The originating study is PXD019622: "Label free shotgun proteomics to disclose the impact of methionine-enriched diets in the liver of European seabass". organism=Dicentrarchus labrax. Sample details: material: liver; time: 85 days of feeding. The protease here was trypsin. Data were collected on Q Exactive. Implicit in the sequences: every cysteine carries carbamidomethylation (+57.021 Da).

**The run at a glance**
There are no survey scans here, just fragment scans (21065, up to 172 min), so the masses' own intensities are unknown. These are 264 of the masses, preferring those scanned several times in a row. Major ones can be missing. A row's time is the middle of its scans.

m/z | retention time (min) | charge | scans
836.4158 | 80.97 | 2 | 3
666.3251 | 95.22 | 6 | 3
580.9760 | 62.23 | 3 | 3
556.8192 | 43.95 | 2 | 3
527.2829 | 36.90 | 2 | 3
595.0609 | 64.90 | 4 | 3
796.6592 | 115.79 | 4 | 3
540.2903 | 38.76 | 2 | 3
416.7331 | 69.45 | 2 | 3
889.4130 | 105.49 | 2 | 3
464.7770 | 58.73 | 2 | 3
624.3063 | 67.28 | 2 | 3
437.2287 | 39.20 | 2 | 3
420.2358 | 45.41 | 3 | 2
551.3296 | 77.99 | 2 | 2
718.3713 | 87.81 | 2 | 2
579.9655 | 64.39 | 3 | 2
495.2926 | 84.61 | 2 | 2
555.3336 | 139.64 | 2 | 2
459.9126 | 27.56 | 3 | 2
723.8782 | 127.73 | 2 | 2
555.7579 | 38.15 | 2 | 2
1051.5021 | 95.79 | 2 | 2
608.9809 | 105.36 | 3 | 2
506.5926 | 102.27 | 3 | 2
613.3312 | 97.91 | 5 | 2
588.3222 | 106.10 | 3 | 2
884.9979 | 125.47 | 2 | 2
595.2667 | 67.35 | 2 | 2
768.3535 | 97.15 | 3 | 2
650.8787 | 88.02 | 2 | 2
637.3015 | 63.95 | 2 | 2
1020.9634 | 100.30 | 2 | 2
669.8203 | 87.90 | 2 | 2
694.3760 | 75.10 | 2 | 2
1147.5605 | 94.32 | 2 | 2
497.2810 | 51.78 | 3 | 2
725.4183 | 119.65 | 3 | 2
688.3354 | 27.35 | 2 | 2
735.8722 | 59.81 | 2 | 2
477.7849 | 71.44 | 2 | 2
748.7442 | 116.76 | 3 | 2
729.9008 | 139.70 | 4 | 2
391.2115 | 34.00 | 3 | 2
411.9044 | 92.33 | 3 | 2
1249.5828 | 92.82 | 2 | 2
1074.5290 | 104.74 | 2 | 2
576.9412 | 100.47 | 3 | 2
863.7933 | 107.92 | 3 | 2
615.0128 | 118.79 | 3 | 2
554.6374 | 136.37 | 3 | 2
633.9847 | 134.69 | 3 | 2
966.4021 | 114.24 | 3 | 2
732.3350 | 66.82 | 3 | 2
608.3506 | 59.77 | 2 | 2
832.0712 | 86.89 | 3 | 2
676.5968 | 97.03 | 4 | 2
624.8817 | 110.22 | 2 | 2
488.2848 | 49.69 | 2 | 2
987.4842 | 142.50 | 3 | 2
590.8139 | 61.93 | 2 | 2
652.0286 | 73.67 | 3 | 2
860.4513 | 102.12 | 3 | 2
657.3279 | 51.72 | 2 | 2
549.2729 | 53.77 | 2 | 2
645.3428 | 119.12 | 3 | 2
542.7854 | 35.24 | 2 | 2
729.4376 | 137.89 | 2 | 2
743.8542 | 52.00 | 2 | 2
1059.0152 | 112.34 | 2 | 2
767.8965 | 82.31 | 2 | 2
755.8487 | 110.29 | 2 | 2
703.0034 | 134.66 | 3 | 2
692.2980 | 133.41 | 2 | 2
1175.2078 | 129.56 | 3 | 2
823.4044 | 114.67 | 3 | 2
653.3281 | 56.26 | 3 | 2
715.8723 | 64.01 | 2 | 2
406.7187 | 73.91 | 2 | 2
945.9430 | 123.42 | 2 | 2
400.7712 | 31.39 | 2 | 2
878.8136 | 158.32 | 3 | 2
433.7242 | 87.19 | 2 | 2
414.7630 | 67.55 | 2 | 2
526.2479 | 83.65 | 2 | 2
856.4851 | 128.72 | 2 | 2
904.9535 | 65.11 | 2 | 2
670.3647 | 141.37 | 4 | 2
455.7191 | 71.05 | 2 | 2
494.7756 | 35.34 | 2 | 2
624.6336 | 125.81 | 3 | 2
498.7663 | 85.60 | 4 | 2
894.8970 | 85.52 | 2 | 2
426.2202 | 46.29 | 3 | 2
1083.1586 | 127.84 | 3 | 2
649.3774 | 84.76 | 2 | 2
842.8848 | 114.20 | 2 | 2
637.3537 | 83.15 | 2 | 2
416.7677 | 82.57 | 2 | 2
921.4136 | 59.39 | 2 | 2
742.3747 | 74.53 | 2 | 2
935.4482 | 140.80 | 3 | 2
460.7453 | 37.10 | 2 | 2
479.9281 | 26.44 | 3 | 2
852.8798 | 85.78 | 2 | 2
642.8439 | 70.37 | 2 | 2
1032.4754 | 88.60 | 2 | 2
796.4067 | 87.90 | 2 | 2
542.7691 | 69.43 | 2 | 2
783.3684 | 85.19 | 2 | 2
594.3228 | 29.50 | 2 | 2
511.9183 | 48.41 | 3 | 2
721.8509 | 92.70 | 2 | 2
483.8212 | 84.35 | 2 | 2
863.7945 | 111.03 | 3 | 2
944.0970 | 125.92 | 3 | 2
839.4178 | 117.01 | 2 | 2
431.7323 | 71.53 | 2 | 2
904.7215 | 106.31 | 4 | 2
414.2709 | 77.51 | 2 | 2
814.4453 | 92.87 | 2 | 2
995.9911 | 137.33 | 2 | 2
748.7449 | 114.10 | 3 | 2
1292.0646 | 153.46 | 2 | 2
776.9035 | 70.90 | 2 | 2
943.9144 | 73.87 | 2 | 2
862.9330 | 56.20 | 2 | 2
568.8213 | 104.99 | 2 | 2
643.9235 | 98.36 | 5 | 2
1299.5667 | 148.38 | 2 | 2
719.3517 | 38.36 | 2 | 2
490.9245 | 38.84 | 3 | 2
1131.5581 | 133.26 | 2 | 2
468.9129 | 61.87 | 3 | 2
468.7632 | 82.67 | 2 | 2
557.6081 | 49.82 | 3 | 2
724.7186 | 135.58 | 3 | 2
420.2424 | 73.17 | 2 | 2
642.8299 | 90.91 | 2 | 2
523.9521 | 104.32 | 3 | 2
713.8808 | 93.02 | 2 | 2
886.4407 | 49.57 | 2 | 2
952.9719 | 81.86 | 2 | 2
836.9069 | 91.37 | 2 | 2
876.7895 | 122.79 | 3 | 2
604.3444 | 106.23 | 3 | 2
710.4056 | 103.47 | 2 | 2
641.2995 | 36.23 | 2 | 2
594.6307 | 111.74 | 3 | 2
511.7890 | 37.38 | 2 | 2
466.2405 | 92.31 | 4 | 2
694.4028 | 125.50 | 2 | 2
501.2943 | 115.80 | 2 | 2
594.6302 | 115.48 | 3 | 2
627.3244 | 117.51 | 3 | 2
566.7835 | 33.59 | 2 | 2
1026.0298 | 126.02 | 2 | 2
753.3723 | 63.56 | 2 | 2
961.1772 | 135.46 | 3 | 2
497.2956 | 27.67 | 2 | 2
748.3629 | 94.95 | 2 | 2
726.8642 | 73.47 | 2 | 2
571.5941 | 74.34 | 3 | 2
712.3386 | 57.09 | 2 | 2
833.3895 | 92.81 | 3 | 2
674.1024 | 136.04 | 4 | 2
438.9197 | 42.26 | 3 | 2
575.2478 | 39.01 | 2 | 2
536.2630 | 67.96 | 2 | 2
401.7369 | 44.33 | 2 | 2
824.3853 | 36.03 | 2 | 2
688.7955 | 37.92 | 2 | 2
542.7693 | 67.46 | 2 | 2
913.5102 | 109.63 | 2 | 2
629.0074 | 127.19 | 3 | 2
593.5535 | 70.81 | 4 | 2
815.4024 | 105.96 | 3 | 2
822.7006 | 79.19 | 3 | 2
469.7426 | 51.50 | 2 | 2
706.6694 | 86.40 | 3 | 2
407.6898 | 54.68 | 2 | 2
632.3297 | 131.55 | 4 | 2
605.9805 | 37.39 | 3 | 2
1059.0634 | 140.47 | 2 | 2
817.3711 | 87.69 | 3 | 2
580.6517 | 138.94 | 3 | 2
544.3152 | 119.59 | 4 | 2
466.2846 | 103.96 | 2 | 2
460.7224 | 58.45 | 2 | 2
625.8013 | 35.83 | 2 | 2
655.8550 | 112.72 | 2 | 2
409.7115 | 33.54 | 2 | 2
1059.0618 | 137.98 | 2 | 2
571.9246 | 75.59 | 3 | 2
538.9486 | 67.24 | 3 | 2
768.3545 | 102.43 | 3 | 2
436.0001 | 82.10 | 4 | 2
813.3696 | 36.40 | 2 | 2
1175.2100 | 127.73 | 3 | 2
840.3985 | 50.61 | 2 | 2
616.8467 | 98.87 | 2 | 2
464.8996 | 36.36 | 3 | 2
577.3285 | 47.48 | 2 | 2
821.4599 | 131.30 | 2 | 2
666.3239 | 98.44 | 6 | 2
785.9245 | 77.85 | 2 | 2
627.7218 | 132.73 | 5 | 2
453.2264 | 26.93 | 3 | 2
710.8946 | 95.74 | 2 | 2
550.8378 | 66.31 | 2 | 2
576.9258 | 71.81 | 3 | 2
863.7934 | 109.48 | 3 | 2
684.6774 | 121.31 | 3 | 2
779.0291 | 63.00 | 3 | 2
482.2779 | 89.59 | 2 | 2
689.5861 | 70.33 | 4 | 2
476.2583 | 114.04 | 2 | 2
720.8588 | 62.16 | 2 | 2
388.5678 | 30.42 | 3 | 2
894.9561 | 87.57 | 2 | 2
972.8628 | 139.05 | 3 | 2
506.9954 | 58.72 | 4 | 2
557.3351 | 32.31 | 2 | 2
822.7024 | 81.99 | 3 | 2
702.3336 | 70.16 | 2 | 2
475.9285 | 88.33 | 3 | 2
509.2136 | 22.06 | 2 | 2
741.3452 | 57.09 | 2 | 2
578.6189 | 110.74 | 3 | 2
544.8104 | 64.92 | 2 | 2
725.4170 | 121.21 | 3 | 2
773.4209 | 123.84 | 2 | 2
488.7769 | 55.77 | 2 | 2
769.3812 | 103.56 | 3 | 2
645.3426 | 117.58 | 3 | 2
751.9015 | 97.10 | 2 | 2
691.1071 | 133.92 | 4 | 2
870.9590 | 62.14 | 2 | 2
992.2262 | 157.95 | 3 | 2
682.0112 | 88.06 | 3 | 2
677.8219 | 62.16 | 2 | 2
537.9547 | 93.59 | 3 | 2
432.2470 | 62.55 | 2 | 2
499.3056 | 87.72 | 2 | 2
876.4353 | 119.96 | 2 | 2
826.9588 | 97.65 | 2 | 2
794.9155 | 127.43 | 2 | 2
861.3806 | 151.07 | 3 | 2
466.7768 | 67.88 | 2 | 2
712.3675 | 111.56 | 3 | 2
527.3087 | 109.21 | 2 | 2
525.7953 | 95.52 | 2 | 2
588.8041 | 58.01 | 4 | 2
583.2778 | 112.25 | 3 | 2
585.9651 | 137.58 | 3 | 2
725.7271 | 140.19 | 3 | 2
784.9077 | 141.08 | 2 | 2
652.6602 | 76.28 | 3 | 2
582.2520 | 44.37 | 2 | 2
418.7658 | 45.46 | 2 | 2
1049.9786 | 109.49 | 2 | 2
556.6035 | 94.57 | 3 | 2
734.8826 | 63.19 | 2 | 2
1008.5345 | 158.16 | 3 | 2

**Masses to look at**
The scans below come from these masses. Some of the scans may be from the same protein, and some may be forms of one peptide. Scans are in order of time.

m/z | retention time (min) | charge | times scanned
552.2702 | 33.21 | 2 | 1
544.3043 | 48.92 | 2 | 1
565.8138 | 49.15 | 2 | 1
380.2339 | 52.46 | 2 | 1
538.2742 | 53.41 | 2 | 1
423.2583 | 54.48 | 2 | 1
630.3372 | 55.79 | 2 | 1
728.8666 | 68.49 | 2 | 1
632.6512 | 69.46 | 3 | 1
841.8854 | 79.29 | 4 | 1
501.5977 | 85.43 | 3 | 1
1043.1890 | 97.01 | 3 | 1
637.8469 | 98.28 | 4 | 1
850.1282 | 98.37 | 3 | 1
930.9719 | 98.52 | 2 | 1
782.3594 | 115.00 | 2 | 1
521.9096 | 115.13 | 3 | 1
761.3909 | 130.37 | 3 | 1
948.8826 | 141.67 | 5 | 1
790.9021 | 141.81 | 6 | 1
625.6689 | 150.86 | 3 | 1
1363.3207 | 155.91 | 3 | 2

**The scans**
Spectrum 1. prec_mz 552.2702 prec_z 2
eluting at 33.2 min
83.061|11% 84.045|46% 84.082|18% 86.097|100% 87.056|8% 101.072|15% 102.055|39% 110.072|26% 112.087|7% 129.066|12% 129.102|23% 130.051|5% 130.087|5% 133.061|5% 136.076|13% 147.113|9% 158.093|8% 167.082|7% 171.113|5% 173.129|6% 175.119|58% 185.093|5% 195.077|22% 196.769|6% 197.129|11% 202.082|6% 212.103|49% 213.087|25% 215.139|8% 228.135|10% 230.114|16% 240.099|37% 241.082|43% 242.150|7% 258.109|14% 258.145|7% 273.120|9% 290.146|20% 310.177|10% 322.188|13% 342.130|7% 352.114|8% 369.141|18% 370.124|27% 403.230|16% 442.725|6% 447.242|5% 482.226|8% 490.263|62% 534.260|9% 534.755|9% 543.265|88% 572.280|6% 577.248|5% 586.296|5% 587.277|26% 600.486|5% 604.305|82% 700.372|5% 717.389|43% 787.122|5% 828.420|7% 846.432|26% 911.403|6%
Matched peaks: y1 +R (175.119), y2 +D (290.146), y3 +L (403.230), y4 +S (490.263), y5 +N (604.305), y6 +L (717.389), y7 +E (846.432), b2 +QE (258.109), y1-NH3 (158.093), y2-NH3 (273.120), y5-H2O (586.296), y5-NH3 (587.277), y7-H2O (828.420), b2-H2O (240.099), b2-NH3 (241.082), b3-H2O (369.141), b3-NH3 (370.124), b4-H2O (482.226), b8-H2O (911.403), a1 (101.072), a2 (230.114), precursor-H2O^2+ (543.265), int(NS) (202.082), int(LN) (228.135), imm E-H2O (84.045), imm L/I (86.097), imm N (87.056), imm E (102.055), imm R-NH3 (112.087)
Proposed sequence: QEELNSLDR (confidence 99%)

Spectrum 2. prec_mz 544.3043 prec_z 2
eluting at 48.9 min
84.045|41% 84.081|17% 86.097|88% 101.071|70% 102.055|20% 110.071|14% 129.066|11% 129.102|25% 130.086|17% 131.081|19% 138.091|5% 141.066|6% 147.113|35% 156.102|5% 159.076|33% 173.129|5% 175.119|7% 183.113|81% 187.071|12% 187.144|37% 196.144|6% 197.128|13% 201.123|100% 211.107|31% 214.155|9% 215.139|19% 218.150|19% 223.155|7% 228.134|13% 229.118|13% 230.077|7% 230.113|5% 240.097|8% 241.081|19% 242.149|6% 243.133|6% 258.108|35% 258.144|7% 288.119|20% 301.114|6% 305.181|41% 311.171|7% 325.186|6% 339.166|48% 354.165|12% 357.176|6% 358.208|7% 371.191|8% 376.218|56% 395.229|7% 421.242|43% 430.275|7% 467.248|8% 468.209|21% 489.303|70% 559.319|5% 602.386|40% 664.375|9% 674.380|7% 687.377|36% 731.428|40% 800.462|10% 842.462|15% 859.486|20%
Matched peaks: y1 +K (147.113), y2 +A (218.150), y3 +S (305.181), y4 +A (376.218), y5 +L (489.303), y6 +I (602.386), y7 +E (731.428), y8 +Q (859.486), b2 +EV (229.118), b3 +Q (357.176), y1-H2O (129.102), y1-NH3 (130.086), y4-H2O (358.208), y8-NH3 (842.462), y8-H2O^2+ (421.242), b2-H2O (211.107), b3-H2O (339.166), b4-H2O (468.209), a1 (102.055), a2 (201.123), int(AS-CO) (131.081), int(AS-H2O) (141.066), int(AS) (159.076), int(EI-CO) (215.139), int(VQ) (228.134), int(ASA) (230.113), int(QE-H2O) (240.097), int(EI) (243.133), int(QE) (258.108), int(QEI) (371.191), imm E-H2O (84.045), imm K-NH3 (84.081), imm L/I (86.097), imm Q (101.071)
Proposed sequence: EVQEILASAK (confidence 99%)

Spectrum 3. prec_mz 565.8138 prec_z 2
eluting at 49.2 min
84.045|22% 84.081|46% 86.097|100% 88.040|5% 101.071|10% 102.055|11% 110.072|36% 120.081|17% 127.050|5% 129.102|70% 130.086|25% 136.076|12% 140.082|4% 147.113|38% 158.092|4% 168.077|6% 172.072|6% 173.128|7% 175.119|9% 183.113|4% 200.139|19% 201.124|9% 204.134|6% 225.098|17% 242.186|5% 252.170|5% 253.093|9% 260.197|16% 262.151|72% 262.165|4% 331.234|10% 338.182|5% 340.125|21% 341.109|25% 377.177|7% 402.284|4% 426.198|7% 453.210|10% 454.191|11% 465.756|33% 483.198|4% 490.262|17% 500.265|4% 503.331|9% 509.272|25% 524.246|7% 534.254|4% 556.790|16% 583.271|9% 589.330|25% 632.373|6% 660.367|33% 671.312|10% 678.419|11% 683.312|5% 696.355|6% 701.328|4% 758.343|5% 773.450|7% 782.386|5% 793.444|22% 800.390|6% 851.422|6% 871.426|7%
Matched peaks: y1 +K (147.113), y2 +L (260.197), y3 +A (331.234), y6 +FTV (678.419), y7 +D (793.444), y8^2+ +H (465.756), y9^2+ +S (509.272), b2 +IS (201.124), b3 +H (338.182), b4 +D (453.210), b6 +FT (701.328), b7 +V (800.390), b8 +A (871.426), y1-H2O (129.102), y1-NH3 (130.086), y2-H2O (242.186), y9-H2O^2+ (500.265), b2-H2O (183.113), b6-H2O (683.312), b7-H2O (782.386), a2 (173.128), int(SH) (225.098), int(HD) (253.093), int(SHD) (340.125), imm K-NH3 (84.081), imm L/I (86.097), imm D (88.040), imm H (110.072), imm F (120.081)
Proposed sequence: ISHDFTVALK (confidence 99%)

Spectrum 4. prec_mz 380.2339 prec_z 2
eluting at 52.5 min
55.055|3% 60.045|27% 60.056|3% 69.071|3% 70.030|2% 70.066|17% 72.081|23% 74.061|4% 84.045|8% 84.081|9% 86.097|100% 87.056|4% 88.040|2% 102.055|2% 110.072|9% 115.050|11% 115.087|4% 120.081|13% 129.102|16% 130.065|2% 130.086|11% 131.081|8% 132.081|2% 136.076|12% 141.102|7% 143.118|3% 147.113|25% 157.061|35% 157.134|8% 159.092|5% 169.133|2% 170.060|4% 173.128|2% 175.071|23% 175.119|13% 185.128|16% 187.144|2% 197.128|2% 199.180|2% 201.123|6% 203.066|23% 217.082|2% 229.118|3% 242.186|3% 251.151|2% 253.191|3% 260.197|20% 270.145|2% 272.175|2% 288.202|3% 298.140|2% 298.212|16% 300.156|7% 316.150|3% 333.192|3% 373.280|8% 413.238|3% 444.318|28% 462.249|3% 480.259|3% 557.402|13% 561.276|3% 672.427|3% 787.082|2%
Matched peaks: y1 +K (147.113), y2 +L (260.197), y3 +L (373.280), y4 +A (444.318), y5 +I (557.402), y6 +D (672.427), b2 +SD (203.066), b3 +I (316.150), y1-H2O (129.102), y1-NH3 (130.086), y2-H2O (242.186), b3-H2O (298.140), a1 (60.045), a2 (175.071), int(IA-CO) (157.134), int(IA) (185.128), int(DI-CO) (201.123), int(DI) (229.118), int(IAL) (298.212), int(DIA) (300.156), int(DIAL) (413.238), imm K-NH3 (84.081), imm L/I (86.097), imm D (88.040)
Proposed sequence: SDIALLK (confidence 99%)

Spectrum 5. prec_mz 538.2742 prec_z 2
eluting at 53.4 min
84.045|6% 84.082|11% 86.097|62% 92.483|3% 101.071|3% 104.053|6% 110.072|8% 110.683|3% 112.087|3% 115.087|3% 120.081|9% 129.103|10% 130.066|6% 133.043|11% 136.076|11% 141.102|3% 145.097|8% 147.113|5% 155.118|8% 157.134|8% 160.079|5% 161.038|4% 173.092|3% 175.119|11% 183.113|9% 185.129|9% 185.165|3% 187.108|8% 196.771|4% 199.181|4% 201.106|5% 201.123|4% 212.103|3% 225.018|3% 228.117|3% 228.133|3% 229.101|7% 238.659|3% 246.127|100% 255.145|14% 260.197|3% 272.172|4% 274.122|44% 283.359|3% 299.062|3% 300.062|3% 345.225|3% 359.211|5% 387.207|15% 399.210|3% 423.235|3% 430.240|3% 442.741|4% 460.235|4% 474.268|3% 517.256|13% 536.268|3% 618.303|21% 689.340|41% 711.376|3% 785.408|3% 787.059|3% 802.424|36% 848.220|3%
Matched peaks: y1 +R (175.119), y2 +P (272.172), y4 +GM (460.235), y5 +G (517.256), y6 +T (618.303), y7 +A (689.340), y8 +I (802.424), b2 +CL (274.122), b3 +I (387.207), y2-NH3 (255.145), a1 (133.043), a2 (246.127), a3 (359.211), int(AT-CO) (145.097), int(IA-CO) (157.134), int(AT) (173.092), int(IA) (185.129), int(MP-CO) (201.106), int(MP) (229.101), imm L/I (86.097), imm M (104.053), imm R-NH3 (112.087)
Proposed sequence: CLIATGGMPR (confidence 99%)

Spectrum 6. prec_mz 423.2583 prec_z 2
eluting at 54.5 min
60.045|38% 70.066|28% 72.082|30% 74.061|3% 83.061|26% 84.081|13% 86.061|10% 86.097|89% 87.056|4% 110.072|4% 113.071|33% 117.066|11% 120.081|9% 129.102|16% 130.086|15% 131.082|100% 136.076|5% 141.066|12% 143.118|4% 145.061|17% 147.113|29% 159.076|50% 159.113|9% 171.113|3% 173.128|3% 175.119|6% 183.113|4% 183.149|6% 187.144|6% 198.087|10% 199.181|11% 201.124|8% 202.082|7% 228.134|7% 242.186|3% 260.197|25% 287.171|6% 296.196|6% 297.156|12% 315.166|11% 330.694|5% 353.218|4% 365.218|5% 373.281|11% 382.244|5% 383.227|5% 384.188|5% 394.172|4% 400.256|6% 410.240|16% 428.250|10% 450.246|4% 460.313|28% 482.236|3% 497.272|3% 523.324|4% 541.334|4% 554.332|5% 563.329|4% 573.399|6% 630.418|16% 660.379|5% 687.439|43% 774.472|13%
Matched peaks: y1 +K (147.113), y2 +L (260.197), y3 +L (373.281), y4 +S (460.313), y5 +L (573.399), y6 +G (630.418), y7 +G (687.439), y8 +S (774.472), b2 +AS (159.076), y1-H2O (129.102), y1-NH3 (130.086), y2-H2O (242.186), b2-H2O (141.066), b3-H2O (198.087), a2 (131.082), int(SG-CO) (117.066), int(GL-CO) (143.118), int(SG) (145.061), int(GL) (171.113), int(LS-CO) (173.128), int(LS-H2O) (183.113), int(LS) (201.124), int(SGG) (202.082), int(GGL) (228.134), int(SGGL) (315.166), imm S (60.045), imm K-NH3 (84.081), imm L/I (86.097)
Proposed sequence: ASGGLSLLK (confidence 99%)

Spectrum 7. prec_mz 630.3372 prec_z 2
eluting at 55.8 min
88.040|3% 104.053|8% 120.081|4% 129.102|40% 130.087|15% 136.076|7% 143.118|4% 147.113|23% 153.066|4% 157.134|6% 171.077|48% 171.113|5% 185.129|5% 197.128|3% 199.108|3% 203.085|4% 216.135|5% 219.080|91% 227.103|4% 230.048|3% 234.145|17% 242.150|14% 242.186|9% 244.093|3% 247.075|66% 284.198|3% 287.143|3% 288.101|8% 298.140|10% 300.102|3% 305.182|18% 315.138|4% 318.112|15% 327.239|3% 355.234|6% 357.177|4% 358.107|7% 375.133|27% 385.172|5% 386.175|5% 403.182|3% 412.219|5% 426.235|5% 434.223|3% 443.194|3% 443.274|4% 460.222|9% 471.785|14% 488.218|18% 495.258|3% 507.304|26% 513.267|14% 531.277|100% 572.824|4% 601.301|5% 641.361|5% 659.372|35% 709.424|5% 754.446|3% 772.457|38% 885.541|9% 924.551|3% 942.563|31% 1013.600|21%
Matched peaks: y1 +K (147.113), y2 +S (234.145), y3 +A (305.182), y4 +E (434.223), y5 +P (531.277), y6 +K (659.372), y7 +L (772.457), y8 +L (885.541), y8^2+ (443.274), y9 +G (942.563), y9^2+ (471.785), y10 +A (1013.600), y10^2+ (507.304), y11^2+ +M (572.824), b2 +DM (247.075), b3 +A (318.112), b4 +G (375.133), b5 +L (488.218), b6 +L (601.301), y1-H2O (129.102), y1-NH3 (130.087), y2-H2O (216.135), y5-H2O (513.267), y6-H2O (641.361), y7-H2O (754.446), y9-H2O (924.551), b3-H2O (300.102), a1 (88.040), a2 (219.080), a5 (460.222), int(GL-CO) (143.118), int(GL) (171.113), int(PE-CO) (199.108), int(MA) (203.085), int(PE) (227.103), int(AGL) (242.150), int(LK) (242.186), int(GLL) (284.198), int(PEA) (298.140), int(AGLL) (355.234), int(PEAS) (385.172), int(KPEA) (426.235), imm M (104.053)
Proposed sequence: DMAGLLKPEASK (confidence 99%)

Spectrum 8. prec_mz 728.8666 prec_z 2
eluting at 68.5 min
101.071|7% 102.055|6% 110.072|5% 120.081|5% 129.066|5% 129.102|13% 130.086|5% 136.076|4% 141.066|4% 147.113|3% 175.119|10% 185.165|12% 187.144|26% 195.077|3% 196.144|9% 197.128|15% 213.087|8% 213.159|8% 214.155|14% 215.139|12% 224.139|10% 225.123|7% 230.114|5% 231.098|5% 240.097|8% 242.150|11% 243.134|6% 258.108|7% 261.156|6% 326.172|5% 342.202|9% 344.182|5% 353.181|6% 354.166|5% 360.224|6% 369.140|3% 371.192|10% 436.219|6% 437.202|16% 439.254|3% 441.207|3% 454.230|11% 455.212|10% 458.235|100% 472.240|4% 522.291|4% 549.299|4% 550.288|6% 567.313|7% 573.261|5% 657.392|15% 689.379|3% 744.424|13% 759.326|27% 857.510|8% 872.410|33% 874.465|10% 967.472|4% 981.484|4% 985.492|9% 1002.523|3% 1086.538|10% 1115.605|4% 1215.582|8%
Matched peaks: y1 +R (175.119), y4 +PGE (458.235), y5 +D (573.261), y7 +GE (759.326), y8 +I (872.410), y9 +I (985.492), y10 +T (1086.538), y11 +E (1215.582), b2 +QL (242.150), b3 +E (371.192), b4 +T (472.240), y4-NH3 (441.207), b2-H2O (224.139), b2-NH3 (225.123), b3-H2O (353.181), b3-NH3 (354.166), b4-H2O (454.230), b4-NH3 (455.212), b5-H2O (567.313), b9-H2O (981.484), a1 (101.071), a2 (214.155), int(TI-CO) (187.144), int(TI-H2O) (197.128), int(DP) (213.087), int(TI) (215.139), int(ET) (231.098), int(LE) (243.134), int(LET-H2O) (326.172), int(LET) (344.182), imm E (102.055)
Proposed sequence: QLETIIGEDPGER (confidence 99%)

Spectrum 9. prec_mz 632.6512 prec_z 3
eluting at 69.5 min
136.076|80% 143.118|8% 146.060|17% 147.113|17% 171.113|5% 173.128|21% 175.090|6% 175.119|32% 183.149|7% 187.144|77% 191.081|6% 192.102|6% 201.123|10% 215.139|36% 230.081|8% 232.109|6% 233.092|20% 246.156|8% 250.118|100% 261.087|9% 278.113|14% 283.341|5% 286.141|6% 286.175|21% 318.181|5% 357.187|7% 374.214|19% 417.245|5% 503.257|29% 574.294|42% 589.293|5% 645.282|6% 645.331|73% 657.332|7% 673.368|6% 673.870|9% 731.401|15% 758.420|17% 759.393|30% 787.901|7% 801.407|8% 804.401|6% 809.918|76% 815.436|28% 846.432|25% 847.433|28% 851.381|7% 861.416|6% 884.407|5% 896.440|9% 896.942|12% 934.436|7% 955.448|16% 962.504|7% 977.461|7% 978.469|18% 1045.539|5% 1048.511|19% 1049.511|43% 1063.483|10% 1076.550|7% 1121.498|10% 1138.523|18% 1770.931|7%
Matched peaks: y1 +R (175.119), y2 +A (246.156), y3 +Q (374.214), y4 +E (503.257), y5 +A (574.294), y6 +A (645.331), y7 +L (758.420), y8 +G (815.436), y9 +F (962.504), y10 +N (1076.550), y12^2+ +RL (673.368), y14^2+ +GD (759.393), y15^2+ +T (809.918), b2 +NY (278.113), b8 (934.436), b10 +FG (1138.523), b16^2+ (861.416), y3-NH3 (357.187), y15-NH3^2+ (801.407), b2-NH3 (261.087), b10-NH3 (1121.498), a2 (250.118), int(GL-CO) (143.118), int(GL) (171.113), int(FGL) (318.181), imm Y (136.076), y12^2+ isotope (673.870)
Proposed sequence: NYTGDRLNFGLAAEQAR (confidence 99%)

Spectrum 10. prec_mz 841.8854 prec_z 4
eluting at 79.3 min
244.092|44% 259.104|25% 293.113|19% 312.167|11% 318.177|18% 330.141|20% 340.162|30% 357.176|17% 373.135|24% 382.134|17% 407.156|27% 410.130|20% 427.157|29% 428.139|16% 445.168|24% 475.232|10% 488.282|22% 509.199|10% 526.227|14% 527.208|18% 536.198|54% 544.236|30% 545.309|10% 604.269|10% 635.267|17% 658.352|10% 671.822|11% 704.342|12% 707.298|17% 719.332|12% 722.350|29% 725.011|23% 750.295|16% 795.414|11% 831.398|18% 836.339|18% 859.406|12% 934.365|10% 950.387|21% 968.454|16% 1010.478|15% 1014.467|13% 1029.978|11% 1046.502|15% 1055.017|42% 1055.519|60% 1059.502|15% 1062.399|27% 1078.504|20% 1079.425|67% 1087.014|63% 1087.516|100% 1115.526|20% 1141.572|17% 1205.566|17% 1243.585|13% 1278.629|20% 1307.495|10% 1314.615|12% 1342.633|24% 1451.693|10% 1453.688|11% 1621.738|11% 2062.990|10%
Matched peaks: y3 +GNK (318.177), y5 +GL (488.282), y7 +SM(ox) (722.350), y8 +H (859.406), y11 +FQA (1205.566), y12 +H (1342.633), y12^2+ (671.822), y20^2+ (1087.014), y20^3+ (725.011), b3 +SGN (259.104), b4 +A (330.141), b5 +D (445.168), b6 +V (544.236), b7 +Y (707.298), b8 +E (836.339), b9 +N (950.387), b10 +E (1079.425), y7-CH4SO (658.352), y7-H2O (704.342), y8-CH4SO (795.414), y11-CH4SO (1141.572), y12-CH4SO (1278.629), y19-NH3^2+ (1029.978), y20-CH4SO^2+ (1055.017), y20-NH3^2+ (1078.504), y26-H2O^2+ (1451.693), b5-H2O (427.157), b5-NH3 (428.139), b6-H2O (526.227), b6-NH3 (527.208), b10-NH3 (1062.399), int(EN) (244.092), int(YE) (293.113), int(PGGQ) (340.162), int(NEI) (357.176), int(ENE) (373.135), int(YEN) (407.156), int(YENE) (536.198), int(PGGQYT) (604.269), y20-CH4SO^2+ isotope (1055.519), y20^2+ isotope (1087.516)
Proposed sequence: SGNADVYENEIPGGQYTNLHFQAHSM(ox)GLGNK (confidence 99%)

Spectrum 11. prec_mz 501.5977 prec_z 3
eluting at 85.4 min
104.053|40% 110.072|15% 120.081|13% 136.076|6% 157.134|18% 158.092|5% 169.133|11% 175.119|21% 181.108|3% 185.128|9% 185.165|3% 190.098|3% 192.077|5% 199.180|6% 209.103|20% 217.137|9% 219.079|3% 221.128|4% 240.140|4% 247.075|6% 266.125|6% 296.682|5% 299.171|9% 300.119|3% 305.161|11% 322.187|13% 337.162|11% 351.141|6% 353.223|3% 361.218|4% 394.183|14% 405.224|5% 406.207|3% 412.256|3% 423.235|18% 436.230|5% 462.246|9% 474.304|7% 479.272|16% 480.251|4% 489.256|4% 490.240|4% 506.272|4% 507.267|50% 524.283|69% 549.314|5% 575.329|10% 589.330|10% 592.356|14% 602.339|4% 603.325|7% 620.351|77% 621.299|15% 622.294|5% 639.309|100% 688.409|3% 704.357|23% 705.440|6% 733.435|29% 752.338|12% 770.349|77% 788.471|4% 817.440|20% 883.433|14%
Matched peaks: y1 +R (175.119), y2 +F (322.187), y3 +T (423.235), y4 +T (524.283), y5 +D (639.309), y6 +M (770.349), y7 +L (883.433), b2 +AH (209.103), b3 +Q (337.162), b4 +G (394.183), b5 +L (507.267), b6 +L (620.351), b7 +L (733.435), y1-NH3 (158.092), y2-NH3 (305.161), y3-H2O (405.224), y3-NH3 (406.207), y4-H2O (506.272), y5-H2O (621.299), y6-H2O (752.338), b5-H2O (489.256), b5-NH3 (490.240), b6-H2O (602.339), b6-NH3 (603.325), a2 (181.108), a5 (479.272), a6 (592.356), a7 (705.440), int(MD-CO) (219.079), int(MD) (247.075), int(HQ) (266.125), int(QGL) (299.171), int(QGLL) (412.256), int(HQGL) (436.230), imm M (104.053), imm H (110.072), imm F (120.081)
Proposed sequence: AHQGLLLMDTTFR (confidence 99%)

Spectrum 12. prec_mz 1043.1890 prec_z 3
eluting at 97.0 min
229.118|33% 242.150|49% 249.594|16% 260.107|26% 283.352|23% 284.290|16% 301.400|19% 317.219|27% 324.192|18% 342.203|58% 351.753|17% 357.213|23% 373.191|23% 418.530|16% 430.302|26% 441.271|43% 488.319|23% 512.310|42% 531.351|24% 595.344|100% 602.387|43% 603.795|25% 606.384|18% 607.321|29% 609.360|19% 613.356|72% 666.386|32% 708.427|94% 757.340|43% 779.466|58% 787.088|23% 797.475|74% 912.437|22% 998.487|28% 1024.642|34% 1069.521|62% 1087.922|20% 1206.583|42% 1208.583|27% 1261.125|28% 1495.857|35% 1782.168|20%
Matched peaks: y6 (757.340), y8 +QL (998.487), y9 +A (1069.521), y10 +H (1206.583), y10^2+ (603.795), y22^2+ (1261.125), b2 +LQ (242.150), b5 +VEH (607.321), b3-NH3 (324.192)
Proposed sequence: LQVEHTVTEEITDVDLVHAQLHVCEGR (confidence 60%)

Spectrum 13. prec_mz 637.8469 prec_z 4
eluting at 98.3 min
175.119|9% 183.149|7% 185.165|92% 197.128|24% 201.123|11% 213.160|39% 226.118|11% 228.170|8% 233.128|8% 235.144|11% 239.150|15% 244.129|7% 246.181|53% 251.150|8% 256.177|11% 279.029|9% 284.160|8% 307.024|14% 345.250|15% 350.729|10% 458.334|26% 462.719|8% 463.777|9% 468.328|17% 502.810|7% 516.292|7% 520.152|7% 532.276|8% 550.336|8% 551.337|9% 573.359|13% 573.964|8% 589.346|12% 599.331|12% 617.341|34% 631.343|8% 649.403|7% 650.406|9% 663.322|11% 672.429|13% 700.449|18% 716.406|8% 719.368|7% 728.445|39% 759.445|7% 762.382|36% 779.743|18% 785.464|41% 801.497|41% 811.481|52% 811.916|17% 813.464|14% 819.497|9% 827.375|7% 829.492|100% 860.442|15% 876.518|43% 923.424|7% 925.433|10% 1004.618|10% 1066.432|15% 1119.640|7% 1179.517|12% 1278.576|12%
Matched peaks: y2 +VK (246.181), y3 +V (345.250), y4 +L (458.334), y5 +D (573.359), y6 +V (672.429), y7 +F (819.497), y8 +G (876.518), y9 +K (1004.618), y9^2+ (502.810), y10 +D (1119.640), y14^2+ (762.382), y15^2+ +V (811.916), y16^2+ +P (860.442), y16^3+ (573.964), b2 +LV (213.160), b4 +VR (468.328), b6 +PY (728.445), b7 +T (829.492), b8^2+ +P (463.777), y2-H2O (228.170), b7-H2O (811.481), a2 (185.165), a6 (700.449), a7 (801.497), int(PV) (197.128), int(DK) (244.129), int(VR) (256.177), int(PVS) (284.160), int(VRPY) (516.292)
Proposed sequence: LVVRPYTPVSSDDDKGFVDLVVK (confidence 99%)

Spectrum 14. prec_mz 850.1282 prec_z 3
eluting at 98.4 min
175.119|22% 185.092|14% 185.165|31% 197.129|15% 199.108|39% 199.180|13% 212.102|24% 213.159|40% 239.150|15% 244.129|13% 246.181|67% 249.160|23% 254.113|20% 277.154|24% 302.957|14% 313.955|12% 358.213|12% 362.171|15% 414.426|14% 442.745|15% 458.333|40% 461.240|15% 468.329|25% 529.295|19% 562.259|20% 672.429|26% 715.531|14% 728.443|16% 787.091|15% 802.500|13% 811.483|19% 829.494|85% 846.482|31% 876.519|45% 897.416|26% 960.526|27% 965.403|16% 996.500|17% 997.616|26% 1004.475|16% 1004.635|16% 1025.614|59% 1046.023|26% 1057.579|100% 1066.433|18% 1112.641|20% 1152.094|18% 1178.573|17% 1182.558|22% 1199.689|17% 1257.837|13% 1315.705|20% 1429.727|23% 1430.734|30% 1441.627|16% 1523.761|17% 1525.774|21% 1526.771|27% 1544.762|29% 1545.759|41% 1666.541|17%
The same neutral mass as scan 13, in a different charge state and at about the same time. Shared peaks include scan 13's b2, b4, b6, b7, y2, y4, y6 and y8.
Matched peaks: y2 +VK (246.181), y4 +LV (458.333), y6 +VD (672.429), y8 +GF (876.519), y14 (1523.761), b2 +LV (213.159), b4 +VR (468.329), b6 +PY (728.443), b7 +T (829.494), b9 +PV (1025.614), b10 +S (1112.641), b11 +S (1199.689), b13 +DD (1429.727), b14 +D (1544.762), b19^2+ (1046.023), b21^2+ +LV (1152.094), b7-H2O (811.483), a2 (185.165), a9 (997.616), int(PV) (197.129), int(DK) (244.129), int(PYT) (362.171), int(YTPV) (461.240), b13 isotope (1430.734), b14 isotope (1545.759)
Proposed sequence: LVVRPYTPVSSDDDKGFVDLVVK (confidence 99%)
Probably co-isolated: TPSSPVSCHATGFYPNSATLIWR [z=3] - y1 (175.119), b2 (199.108), y7 (846.482), y8 (960.526), y9 (1057.579), y13 (1525.774)

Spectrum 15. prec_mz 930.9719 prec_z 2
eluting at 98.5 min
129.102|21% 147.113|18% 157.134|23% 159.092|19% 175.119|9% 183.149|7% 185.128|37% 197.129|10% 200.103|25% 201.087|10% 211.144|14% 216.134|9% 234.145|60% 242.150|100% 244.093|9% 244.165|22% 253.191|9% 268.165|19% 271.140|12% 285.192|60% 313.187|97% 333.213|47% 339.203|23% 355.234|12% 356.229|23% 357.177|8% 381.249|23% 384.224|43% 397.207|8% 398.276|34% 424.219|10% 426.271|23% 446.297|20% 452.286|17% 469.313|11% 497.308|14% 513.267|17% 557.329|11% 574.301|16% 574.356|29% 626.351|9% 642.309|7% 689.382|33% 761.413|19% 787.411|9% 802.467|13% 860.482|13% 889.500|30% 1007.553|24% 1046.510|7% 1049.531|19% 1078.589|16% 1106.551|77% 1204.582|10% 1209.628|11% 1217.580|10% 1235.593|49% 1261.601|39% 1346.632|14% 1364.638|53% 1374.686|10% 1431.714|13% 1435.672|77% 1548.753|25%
Matched peaks: y1 +K (147.113), y2 +S (234.145), y3 +V (333.213), y4 +I (446.297), y5 +Q (574.356), y6 +D (689.382), y7 +L (802.467), y8 +S (889.500), y9 +C (1049.531), y10 +G (1106.551), y11 +E (1235.593), y12 +E (1364.638), y13 +A (1435.672), y14 +L (1548.753), b2 +LA (185.128), b3 +G (242.150), b4 +A (313.187), b5 +L (426.271), b6 +A (497.308), b7 +E (626.351), y1-H2O (129.102), y2-H2O (216.134), y5-NH3 (557.329), y11-H2O (1217.580), y12-H2O (1346.632), a2 (157.134), a4 (285.192), a5 (398.276), a6 (469.313), int(AGA) (200.103), int(AE) (201.087), int(DQ) (244.093), int(LDQ) (357.177)
Proposed sequence: LAGALAEEGCSLDQIVSK (confidence 99%)
Probably co-isolated: GTSWGLGGTCVNVGCIPK [z=2] - y2 (244.165), y5 (574.301), y7 (787.411), y9 (1046.510), y11 (1204.582), y12 (1261.601), y13 (1374.686), y14 (1431.714)

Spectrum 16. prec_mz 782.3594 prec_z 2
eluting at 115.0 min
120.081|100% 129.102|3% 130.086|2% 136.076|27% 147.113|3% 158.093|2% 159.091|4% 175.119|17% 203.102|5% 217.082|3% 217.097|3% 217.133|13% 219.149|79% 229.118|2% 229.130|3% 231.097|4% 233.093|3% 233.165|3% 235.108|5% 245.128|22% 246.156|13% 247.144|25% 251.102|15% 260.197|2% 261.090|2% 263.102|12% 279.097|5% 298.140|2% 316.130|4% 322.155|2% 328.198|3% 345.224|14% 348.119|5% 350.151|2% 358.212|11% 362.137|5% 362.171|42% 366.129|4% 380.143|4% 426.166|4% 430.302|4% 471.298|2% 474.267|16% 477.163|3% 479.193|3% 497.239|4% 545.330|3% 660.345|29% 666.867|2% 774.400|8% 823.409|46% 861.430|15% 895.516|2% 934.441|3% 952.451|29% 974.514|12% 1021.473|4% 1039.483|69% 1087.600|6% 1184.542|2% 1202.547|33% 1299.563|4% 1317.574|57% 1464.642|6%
Matched peaks: y1 +R (175.119), y2 +A (246.156), y3 +V (345.224), y4 +E (474.267), y5 +W (660.345), y6 +Y (823.409), y7 +E (952.451), y8 +S (1039.483), y9 +Y (1202.547), y10 +D (1317.574), y11 +F (1464.642), b2 +VF (247.144), b3 +D (362.171), y1-NH3 (158.093), y3-NH3 (328.198), y7-H2O (934.441), y8-H2O (1021.473), y9-H2O (1184.542), y10-H2O (1299.563), b2-H2O (229.130), a2 (219.149), int(SE) (217.082), int(EV) (229.118), int(YS-H2O) (233.093), int(FD-CO) (235.108), int(YS) (251.102), int(FD) (263.102), int(DY) (279.097), int(WE) (316.130), int(YW-CO) (322.155), int(DYS-H2O) (348.119), int(YW) (350.151), int(YSE-H2O) (362.137), int(DYS) (366.129), int(YSE) (380.143), int(FDY) (426.166), int(EYW) (479.193), imm F (120.081), imm Y (136.076), imm W (159.091)
Proposed sequence: VFDYSEYWEVAR (confidence 99%)

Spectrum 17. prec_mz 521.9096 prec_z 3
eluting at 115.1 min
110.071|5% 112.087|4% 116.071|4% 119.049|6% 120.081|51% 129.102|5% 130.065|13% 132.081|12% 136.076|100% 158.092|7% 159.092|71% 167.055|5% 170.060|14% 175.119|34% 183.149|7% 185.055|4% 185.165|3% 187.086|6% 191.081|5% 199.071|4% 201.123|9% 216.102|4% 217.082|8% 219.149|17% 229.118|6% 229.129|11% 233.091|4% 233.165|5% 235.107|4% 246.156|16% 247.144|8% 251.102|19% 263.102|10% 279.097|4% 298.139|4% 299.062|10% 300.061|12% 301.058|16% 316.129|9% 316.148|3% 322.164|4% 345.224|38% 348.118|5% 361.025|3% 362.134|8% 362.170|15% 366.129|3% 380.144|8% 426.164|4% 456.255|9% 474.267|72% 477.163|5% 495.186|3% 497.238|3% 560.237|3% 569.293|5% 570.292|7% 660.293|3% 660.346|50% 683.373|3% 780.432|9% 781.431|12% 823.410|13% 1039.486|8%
Same neutral mass as scan 16, at another charge and at about the same time. Recurring here: that scan's b3, y1, y2, y3, y4, y5, y6 and y8.
Matched peaks: y1 +R (175.119), y2 +A (246.156), y3 +V (345.224), y4 +E (474.267), y5 +W (660.346), y6 +Y (823.410), y8 +SE (1039.486), b2 +VF (247.144), b3 +D (362.170), y1-NH3 (158.092), y4-H2O (456.255), y5-NH3^2+ (322.164), a2 (219.149), int(SE-H2O) (199.071), int(EV-CO) (201.123), int(SE) (217.082), int(EV) (229.118), int(YS-H2O) (233.091), int(FD-CO) (235.107), int(YS) (251.102), int(FD) (263.102), int(DY) (279.097), int(WE) (316.129), int(DYS-H2O) (348.118), int(YSE-H2O) (362.134), int(DYS) (366.129), int(YSE) (380.144), int(FDY) (426.164), imm R-NH3 (112.087), imm F (120.081), imm Y (136.076), imm W (159.092)
Proposed sequence: VFDYSEYWEVAR (confidence 99%)

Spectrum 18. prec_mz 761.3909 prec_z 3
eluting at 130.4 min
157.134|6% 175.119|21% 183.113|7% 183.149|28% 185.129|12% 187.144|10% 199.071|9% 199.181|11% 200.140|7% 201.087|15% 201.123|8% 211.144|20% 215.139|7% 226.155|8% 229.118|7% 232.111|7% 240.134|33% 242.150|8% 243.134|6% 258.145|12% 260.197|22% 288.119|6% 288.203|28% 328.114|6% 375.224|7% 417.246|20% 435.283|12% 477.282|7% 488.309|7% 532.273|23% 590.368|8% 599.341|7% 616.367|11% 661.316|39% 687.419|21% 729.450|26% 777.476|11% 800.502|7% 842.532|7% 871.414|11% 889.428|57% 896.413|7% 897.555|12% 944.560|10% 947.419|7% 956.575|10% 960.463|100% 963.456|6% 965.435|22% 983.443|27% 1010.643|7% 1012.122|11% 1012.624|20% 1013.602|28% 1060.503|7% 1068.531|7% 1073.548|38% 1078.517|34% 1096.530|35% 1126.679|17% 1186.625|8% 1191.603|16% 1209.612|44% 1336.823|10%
Matched peaks: y1 +R (175.119), y2 +I (288.203), y3 +E (417.246), y4 +D (532.273), y5 +E (661.316), y7 +EV (889.428), y8 +A (960.463), y9 +L (1073.548), y10 +L (1186.625), b3 +ESA (288.119), b9 (896.413), b10 +S (983.443), b11 +L (1096.530), b12 +L (1209.612), y7-H2O (871.414), b2-H2O (199.071), b10-H2O (965.435), b11-H2O (1078.517), b12-H2O (1191.603), a11 (1068.531), int(LA-CO) (157.134), int(SL-H2O) (183.113), int(LA) (185.129), int(AE) (201.087), int(SL) (201.123), int(EI-CO) (215.139), int(EV) (229.118), int(SAV-H2O) (240.134), int(EI) (243.134), int(SAV) (258.145)
Proposed sequence: ESAVVSHADSLLLAEVEDEIR (confidence 99%)

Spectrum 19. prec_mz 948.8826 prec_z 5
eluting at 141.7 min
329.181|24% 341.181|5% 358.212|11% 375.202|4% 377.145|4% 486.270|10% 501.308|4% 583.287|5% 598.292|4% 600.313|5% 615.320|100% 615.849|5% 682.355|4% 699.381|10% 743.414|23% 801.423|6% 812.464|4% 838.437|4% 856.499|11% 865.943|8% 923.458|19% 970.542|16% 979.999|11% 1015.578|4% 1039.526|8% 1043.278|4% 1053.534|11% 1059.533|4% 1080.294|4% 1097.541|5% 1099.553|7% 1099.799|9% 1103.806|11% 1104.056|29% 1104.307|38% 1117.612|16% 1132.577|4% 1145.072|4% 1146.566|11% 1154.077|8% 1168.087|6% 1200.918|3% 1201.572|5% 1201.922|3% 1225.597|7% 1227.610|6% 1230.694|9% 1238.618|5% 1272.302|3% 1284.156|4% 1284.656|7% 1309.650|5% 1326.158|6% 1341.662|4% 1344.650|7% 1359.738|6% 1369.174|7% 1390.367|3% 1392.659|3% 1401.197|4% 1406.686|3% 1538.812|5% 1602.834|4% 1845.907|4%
Matched peaks: y5 (615.320), y6 +K (743.414), y7 +L (856.499), y8 +N (970.542), y9 +F (1117.612), y10 +L (1230.694), y10^2+ (615.849), y11 +E (1359.738), y13^2+ +NQ (801.423), y14^2+ +E (865.943), y15 +D (1845.907), y15^2+ (923.458), y16^2+ +I (979.999), y17^2+ +F (1053.534), y19^2+ +TQ (1168.087), y20^2+ +D (1225.597), y23^2+ +STV (1369.174), y30^3+ (1200.918), y31^3+ +L (1238.618), y33^3+ +NV (1309.650), b3 +TNI (329.181), y5-NH3 (598.292), int(IPF) (358.212), int(LFN) (375.202), int(PFLQ) (486.270), int(PFLQN) (600.313), int(PFLQNV) (699.381)
Proposed sequence: TNIPFLQNVLSNHQFLHSTVDTQFIDENQELFNLKPTQNR (confidence 90%)

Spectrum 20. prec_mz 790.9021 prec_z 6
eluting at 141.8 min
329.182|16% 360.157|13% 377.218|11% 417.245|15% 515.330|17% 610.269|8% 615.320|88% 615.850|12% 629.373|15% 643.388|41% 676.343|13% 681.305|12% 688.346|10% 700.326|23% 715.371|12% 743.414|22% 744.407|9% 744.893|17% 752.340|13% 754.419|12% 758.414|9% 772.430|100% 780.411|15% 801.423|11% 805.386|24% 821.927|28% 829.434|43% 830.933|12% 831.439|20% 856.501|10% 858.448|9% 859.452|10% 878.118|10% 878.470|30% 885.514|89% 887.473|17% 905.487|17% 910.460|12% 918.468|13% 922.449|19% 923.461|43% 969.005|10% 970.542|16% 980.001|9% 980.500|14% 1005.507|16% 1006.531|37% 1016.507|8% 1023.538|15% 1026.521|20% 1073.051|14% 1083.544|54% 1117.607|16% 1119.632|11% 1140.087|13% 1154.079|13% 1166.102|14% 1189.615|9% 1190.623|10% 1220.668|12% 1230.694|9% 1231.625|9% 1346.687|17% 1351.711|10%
Same neutral mass as scan 19, at another charge and at about the same time. The peaks in common include scan 19's y7, y8, y9, y10, y10^2+, y13^2+, y15^2+ and y16^2+.
Matched peaks: y5 (615.320), y6 +K (743.414), y7 +L (856.501), y8 +N (970.542), y9 +F (1117.607), y10 +L (1230.694), y10^2+ (615.850), y12^2+ +QE (744.407), y13^2+ +N (801.423), y15^2+ +DE (923.461), y16^2+ +I (980.001), b3 +TNI (329.182), y16^2+ isotope (980.500)
Proposed sequence: TNIPFLQNVLSNHQFLHSTVDTQFIDENQELFNLKPTQNR (confidence 90%)
Probably co-isolated: AELRDDPIINTHLATLYDNLLEQNLIR [z=4] - y4 (515.330), y5 (643.388), b6 (700.326), y6 (772.430), y7 (885.514), b8 (910.460)

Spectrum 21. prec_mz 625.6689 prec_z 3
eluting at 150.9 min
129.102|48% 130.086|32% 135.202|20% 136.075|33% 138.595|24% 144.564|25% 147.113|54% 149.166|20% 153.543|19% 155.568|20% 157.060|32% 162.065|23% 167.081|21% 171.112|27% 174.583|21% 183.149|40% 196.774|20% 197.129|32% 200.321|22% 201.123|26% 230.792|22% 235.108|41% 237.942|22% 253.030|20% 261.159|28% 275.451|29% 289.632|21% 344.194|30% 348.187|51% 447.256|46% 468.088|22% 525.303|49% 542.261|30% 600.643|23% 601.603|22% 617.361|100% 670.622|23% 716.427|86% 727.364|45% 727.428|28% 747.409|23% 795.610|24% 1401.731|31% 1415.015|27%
Matched peaks: y1 +K (147.113), y2 +N (261.159), y3 +S (348.187), y4 +V (447.256), y6 +GL (617.361), y7 +V (716.427), b7 (727.364), y1-H2O (129.102), y1-NH3 (130.086), int(PISQV) (525.303)
Proposed sequence: SDPISQVMTTVVGLVSNK (confidence 90%)

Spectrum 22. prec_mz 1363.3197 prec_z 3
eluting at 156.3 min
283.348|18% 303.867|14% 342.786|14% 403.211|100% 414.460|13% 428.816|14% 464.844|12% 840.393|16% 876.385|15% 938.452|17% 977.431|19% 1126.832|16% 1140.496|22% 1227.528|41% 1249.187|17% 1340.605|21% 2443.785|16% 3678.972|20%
Matched peaks: y3 +PMR (403.211), y8 (876.385), y9 +T (977.431), y10 +Y (1140.496), y11 +S (1227.528), y12 +I (1340.605), b8 (938.452)
Proposed sequence: VFDSLNYVPNMLLGMEAAGAAGGVVEAAISYTGDVSDPMR (confidence 60%)

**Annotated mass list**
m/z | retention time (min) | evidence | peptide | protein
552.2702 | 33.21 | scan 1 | QEELNSLDR | tkfc
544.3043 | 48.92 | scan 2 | EVQEILASAK | dhdh.2
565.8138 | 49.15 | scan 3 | ISHDFTVALK | dhdh.2
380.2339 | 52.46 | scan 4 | SDIALLK | plg
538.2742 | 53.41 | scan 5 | CLIATGGMPR | aifm1
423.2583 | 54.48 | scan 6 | ASGGLSLLK | tkfc
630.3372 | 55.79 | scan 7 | DMAGLLKPEASK | Pyruvate carboxylase (A0A8C4HME9)
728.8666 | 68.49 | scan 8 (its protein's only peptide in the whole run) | QLETIIGEDPGER | dglucy (rests on one peptide)
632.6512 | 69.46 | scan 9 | NYTGDRLNFGLAAEQAR | tkfc
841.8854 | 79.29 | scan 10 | SGNADVYENEIPGGQYTNLHFQAHSM(ox)GLGNK | Pyruvate carboxylase (A0A8C4HME9)
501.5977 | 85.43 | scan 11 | AHQGLLLMDTTFR | Pyruvate carboxylase (A0A8C4HME9)
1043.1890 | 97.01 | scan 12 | LQVEHTVTEEITDVDLVHAQLHVCEGR (uncertain) | Pyruvate carboxylase (A0A8C4HME9), if the peptide is right
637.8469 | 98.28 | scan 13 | LVVRPYTPVSSDDDKGFVDLVVK | NADH-cytochrome b5 reductase (A0A8C4I1R2)
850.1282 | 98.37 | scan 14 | LVVRPYTPVSSDDDKGFVDLVVK | NADH-cytochrome b5 reductase (A0A8C4I1R2)
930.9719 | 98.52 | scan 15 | LAGALAEEGCSLDQIVSK | tkfc
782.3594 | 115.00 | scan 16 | VFDYSEYWEVAR | Pyruvate carboxylase (A0A8C4HME9)
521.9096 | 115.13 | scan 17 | VFDYSEYWEVAR | Pyruvate carboxylase (A0A8C4HME9)
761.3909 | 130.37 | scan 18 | ESAVVSHADSLLLAEVEDEIR | dhdh.2
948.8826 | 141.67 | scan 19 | TNIPFLQNVLSNHQFLHSTVDTQFIDENQELFNLKPTQNR | Pyruvate carboxylase (A0A8C4HME9)
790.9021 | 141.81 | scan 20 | TNIPFLQNVLSNHQFLHSTVDTQFIDENQELFNLKPTQNR | Pyruvate carboxylase (A0A8C4HME9)
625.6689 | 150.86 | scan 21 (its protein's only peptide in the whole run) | SDPISQVMTTVVGLVSNK | macc1 (rests on one peptide)
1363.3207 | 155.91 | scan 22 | VFDSLNYVPNMLLGMEAAGAAGGVVEAAISYTGDVSDPMR (uncertain) | Pyruvate carboxylase (A0A8C4HME9), if the peptide is right

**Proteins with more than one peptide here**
- Scans 1, 6, 9 and 15: 4 peptides of Triokinase/FMN cyclase (tkfc, A0A8P4K830). These scans cover residues 25-33, 111-127, 164-181 and 390-398 of its 580 residues.
- Scans 2, 3 and 18: 3 peptides of Trans-1,2-dihydrobenzene-1,2-diol dehydrogenase (dhdh.2, A0A8P4K8B3). These scans cover residues 13-22, 105-114 and 302-322 of its 334 residues.
- Scans 7, 10, 11, 16, 17, 19 and 20: 5 peptides of Pyruvate carboxylase (LOC127379184, A0A8C4HME9). These scans cover residues 475-514, 577-589, 760-771, 849-860 and 874-904 of its 1197 residues. Scans 12 and 22 may belong here too.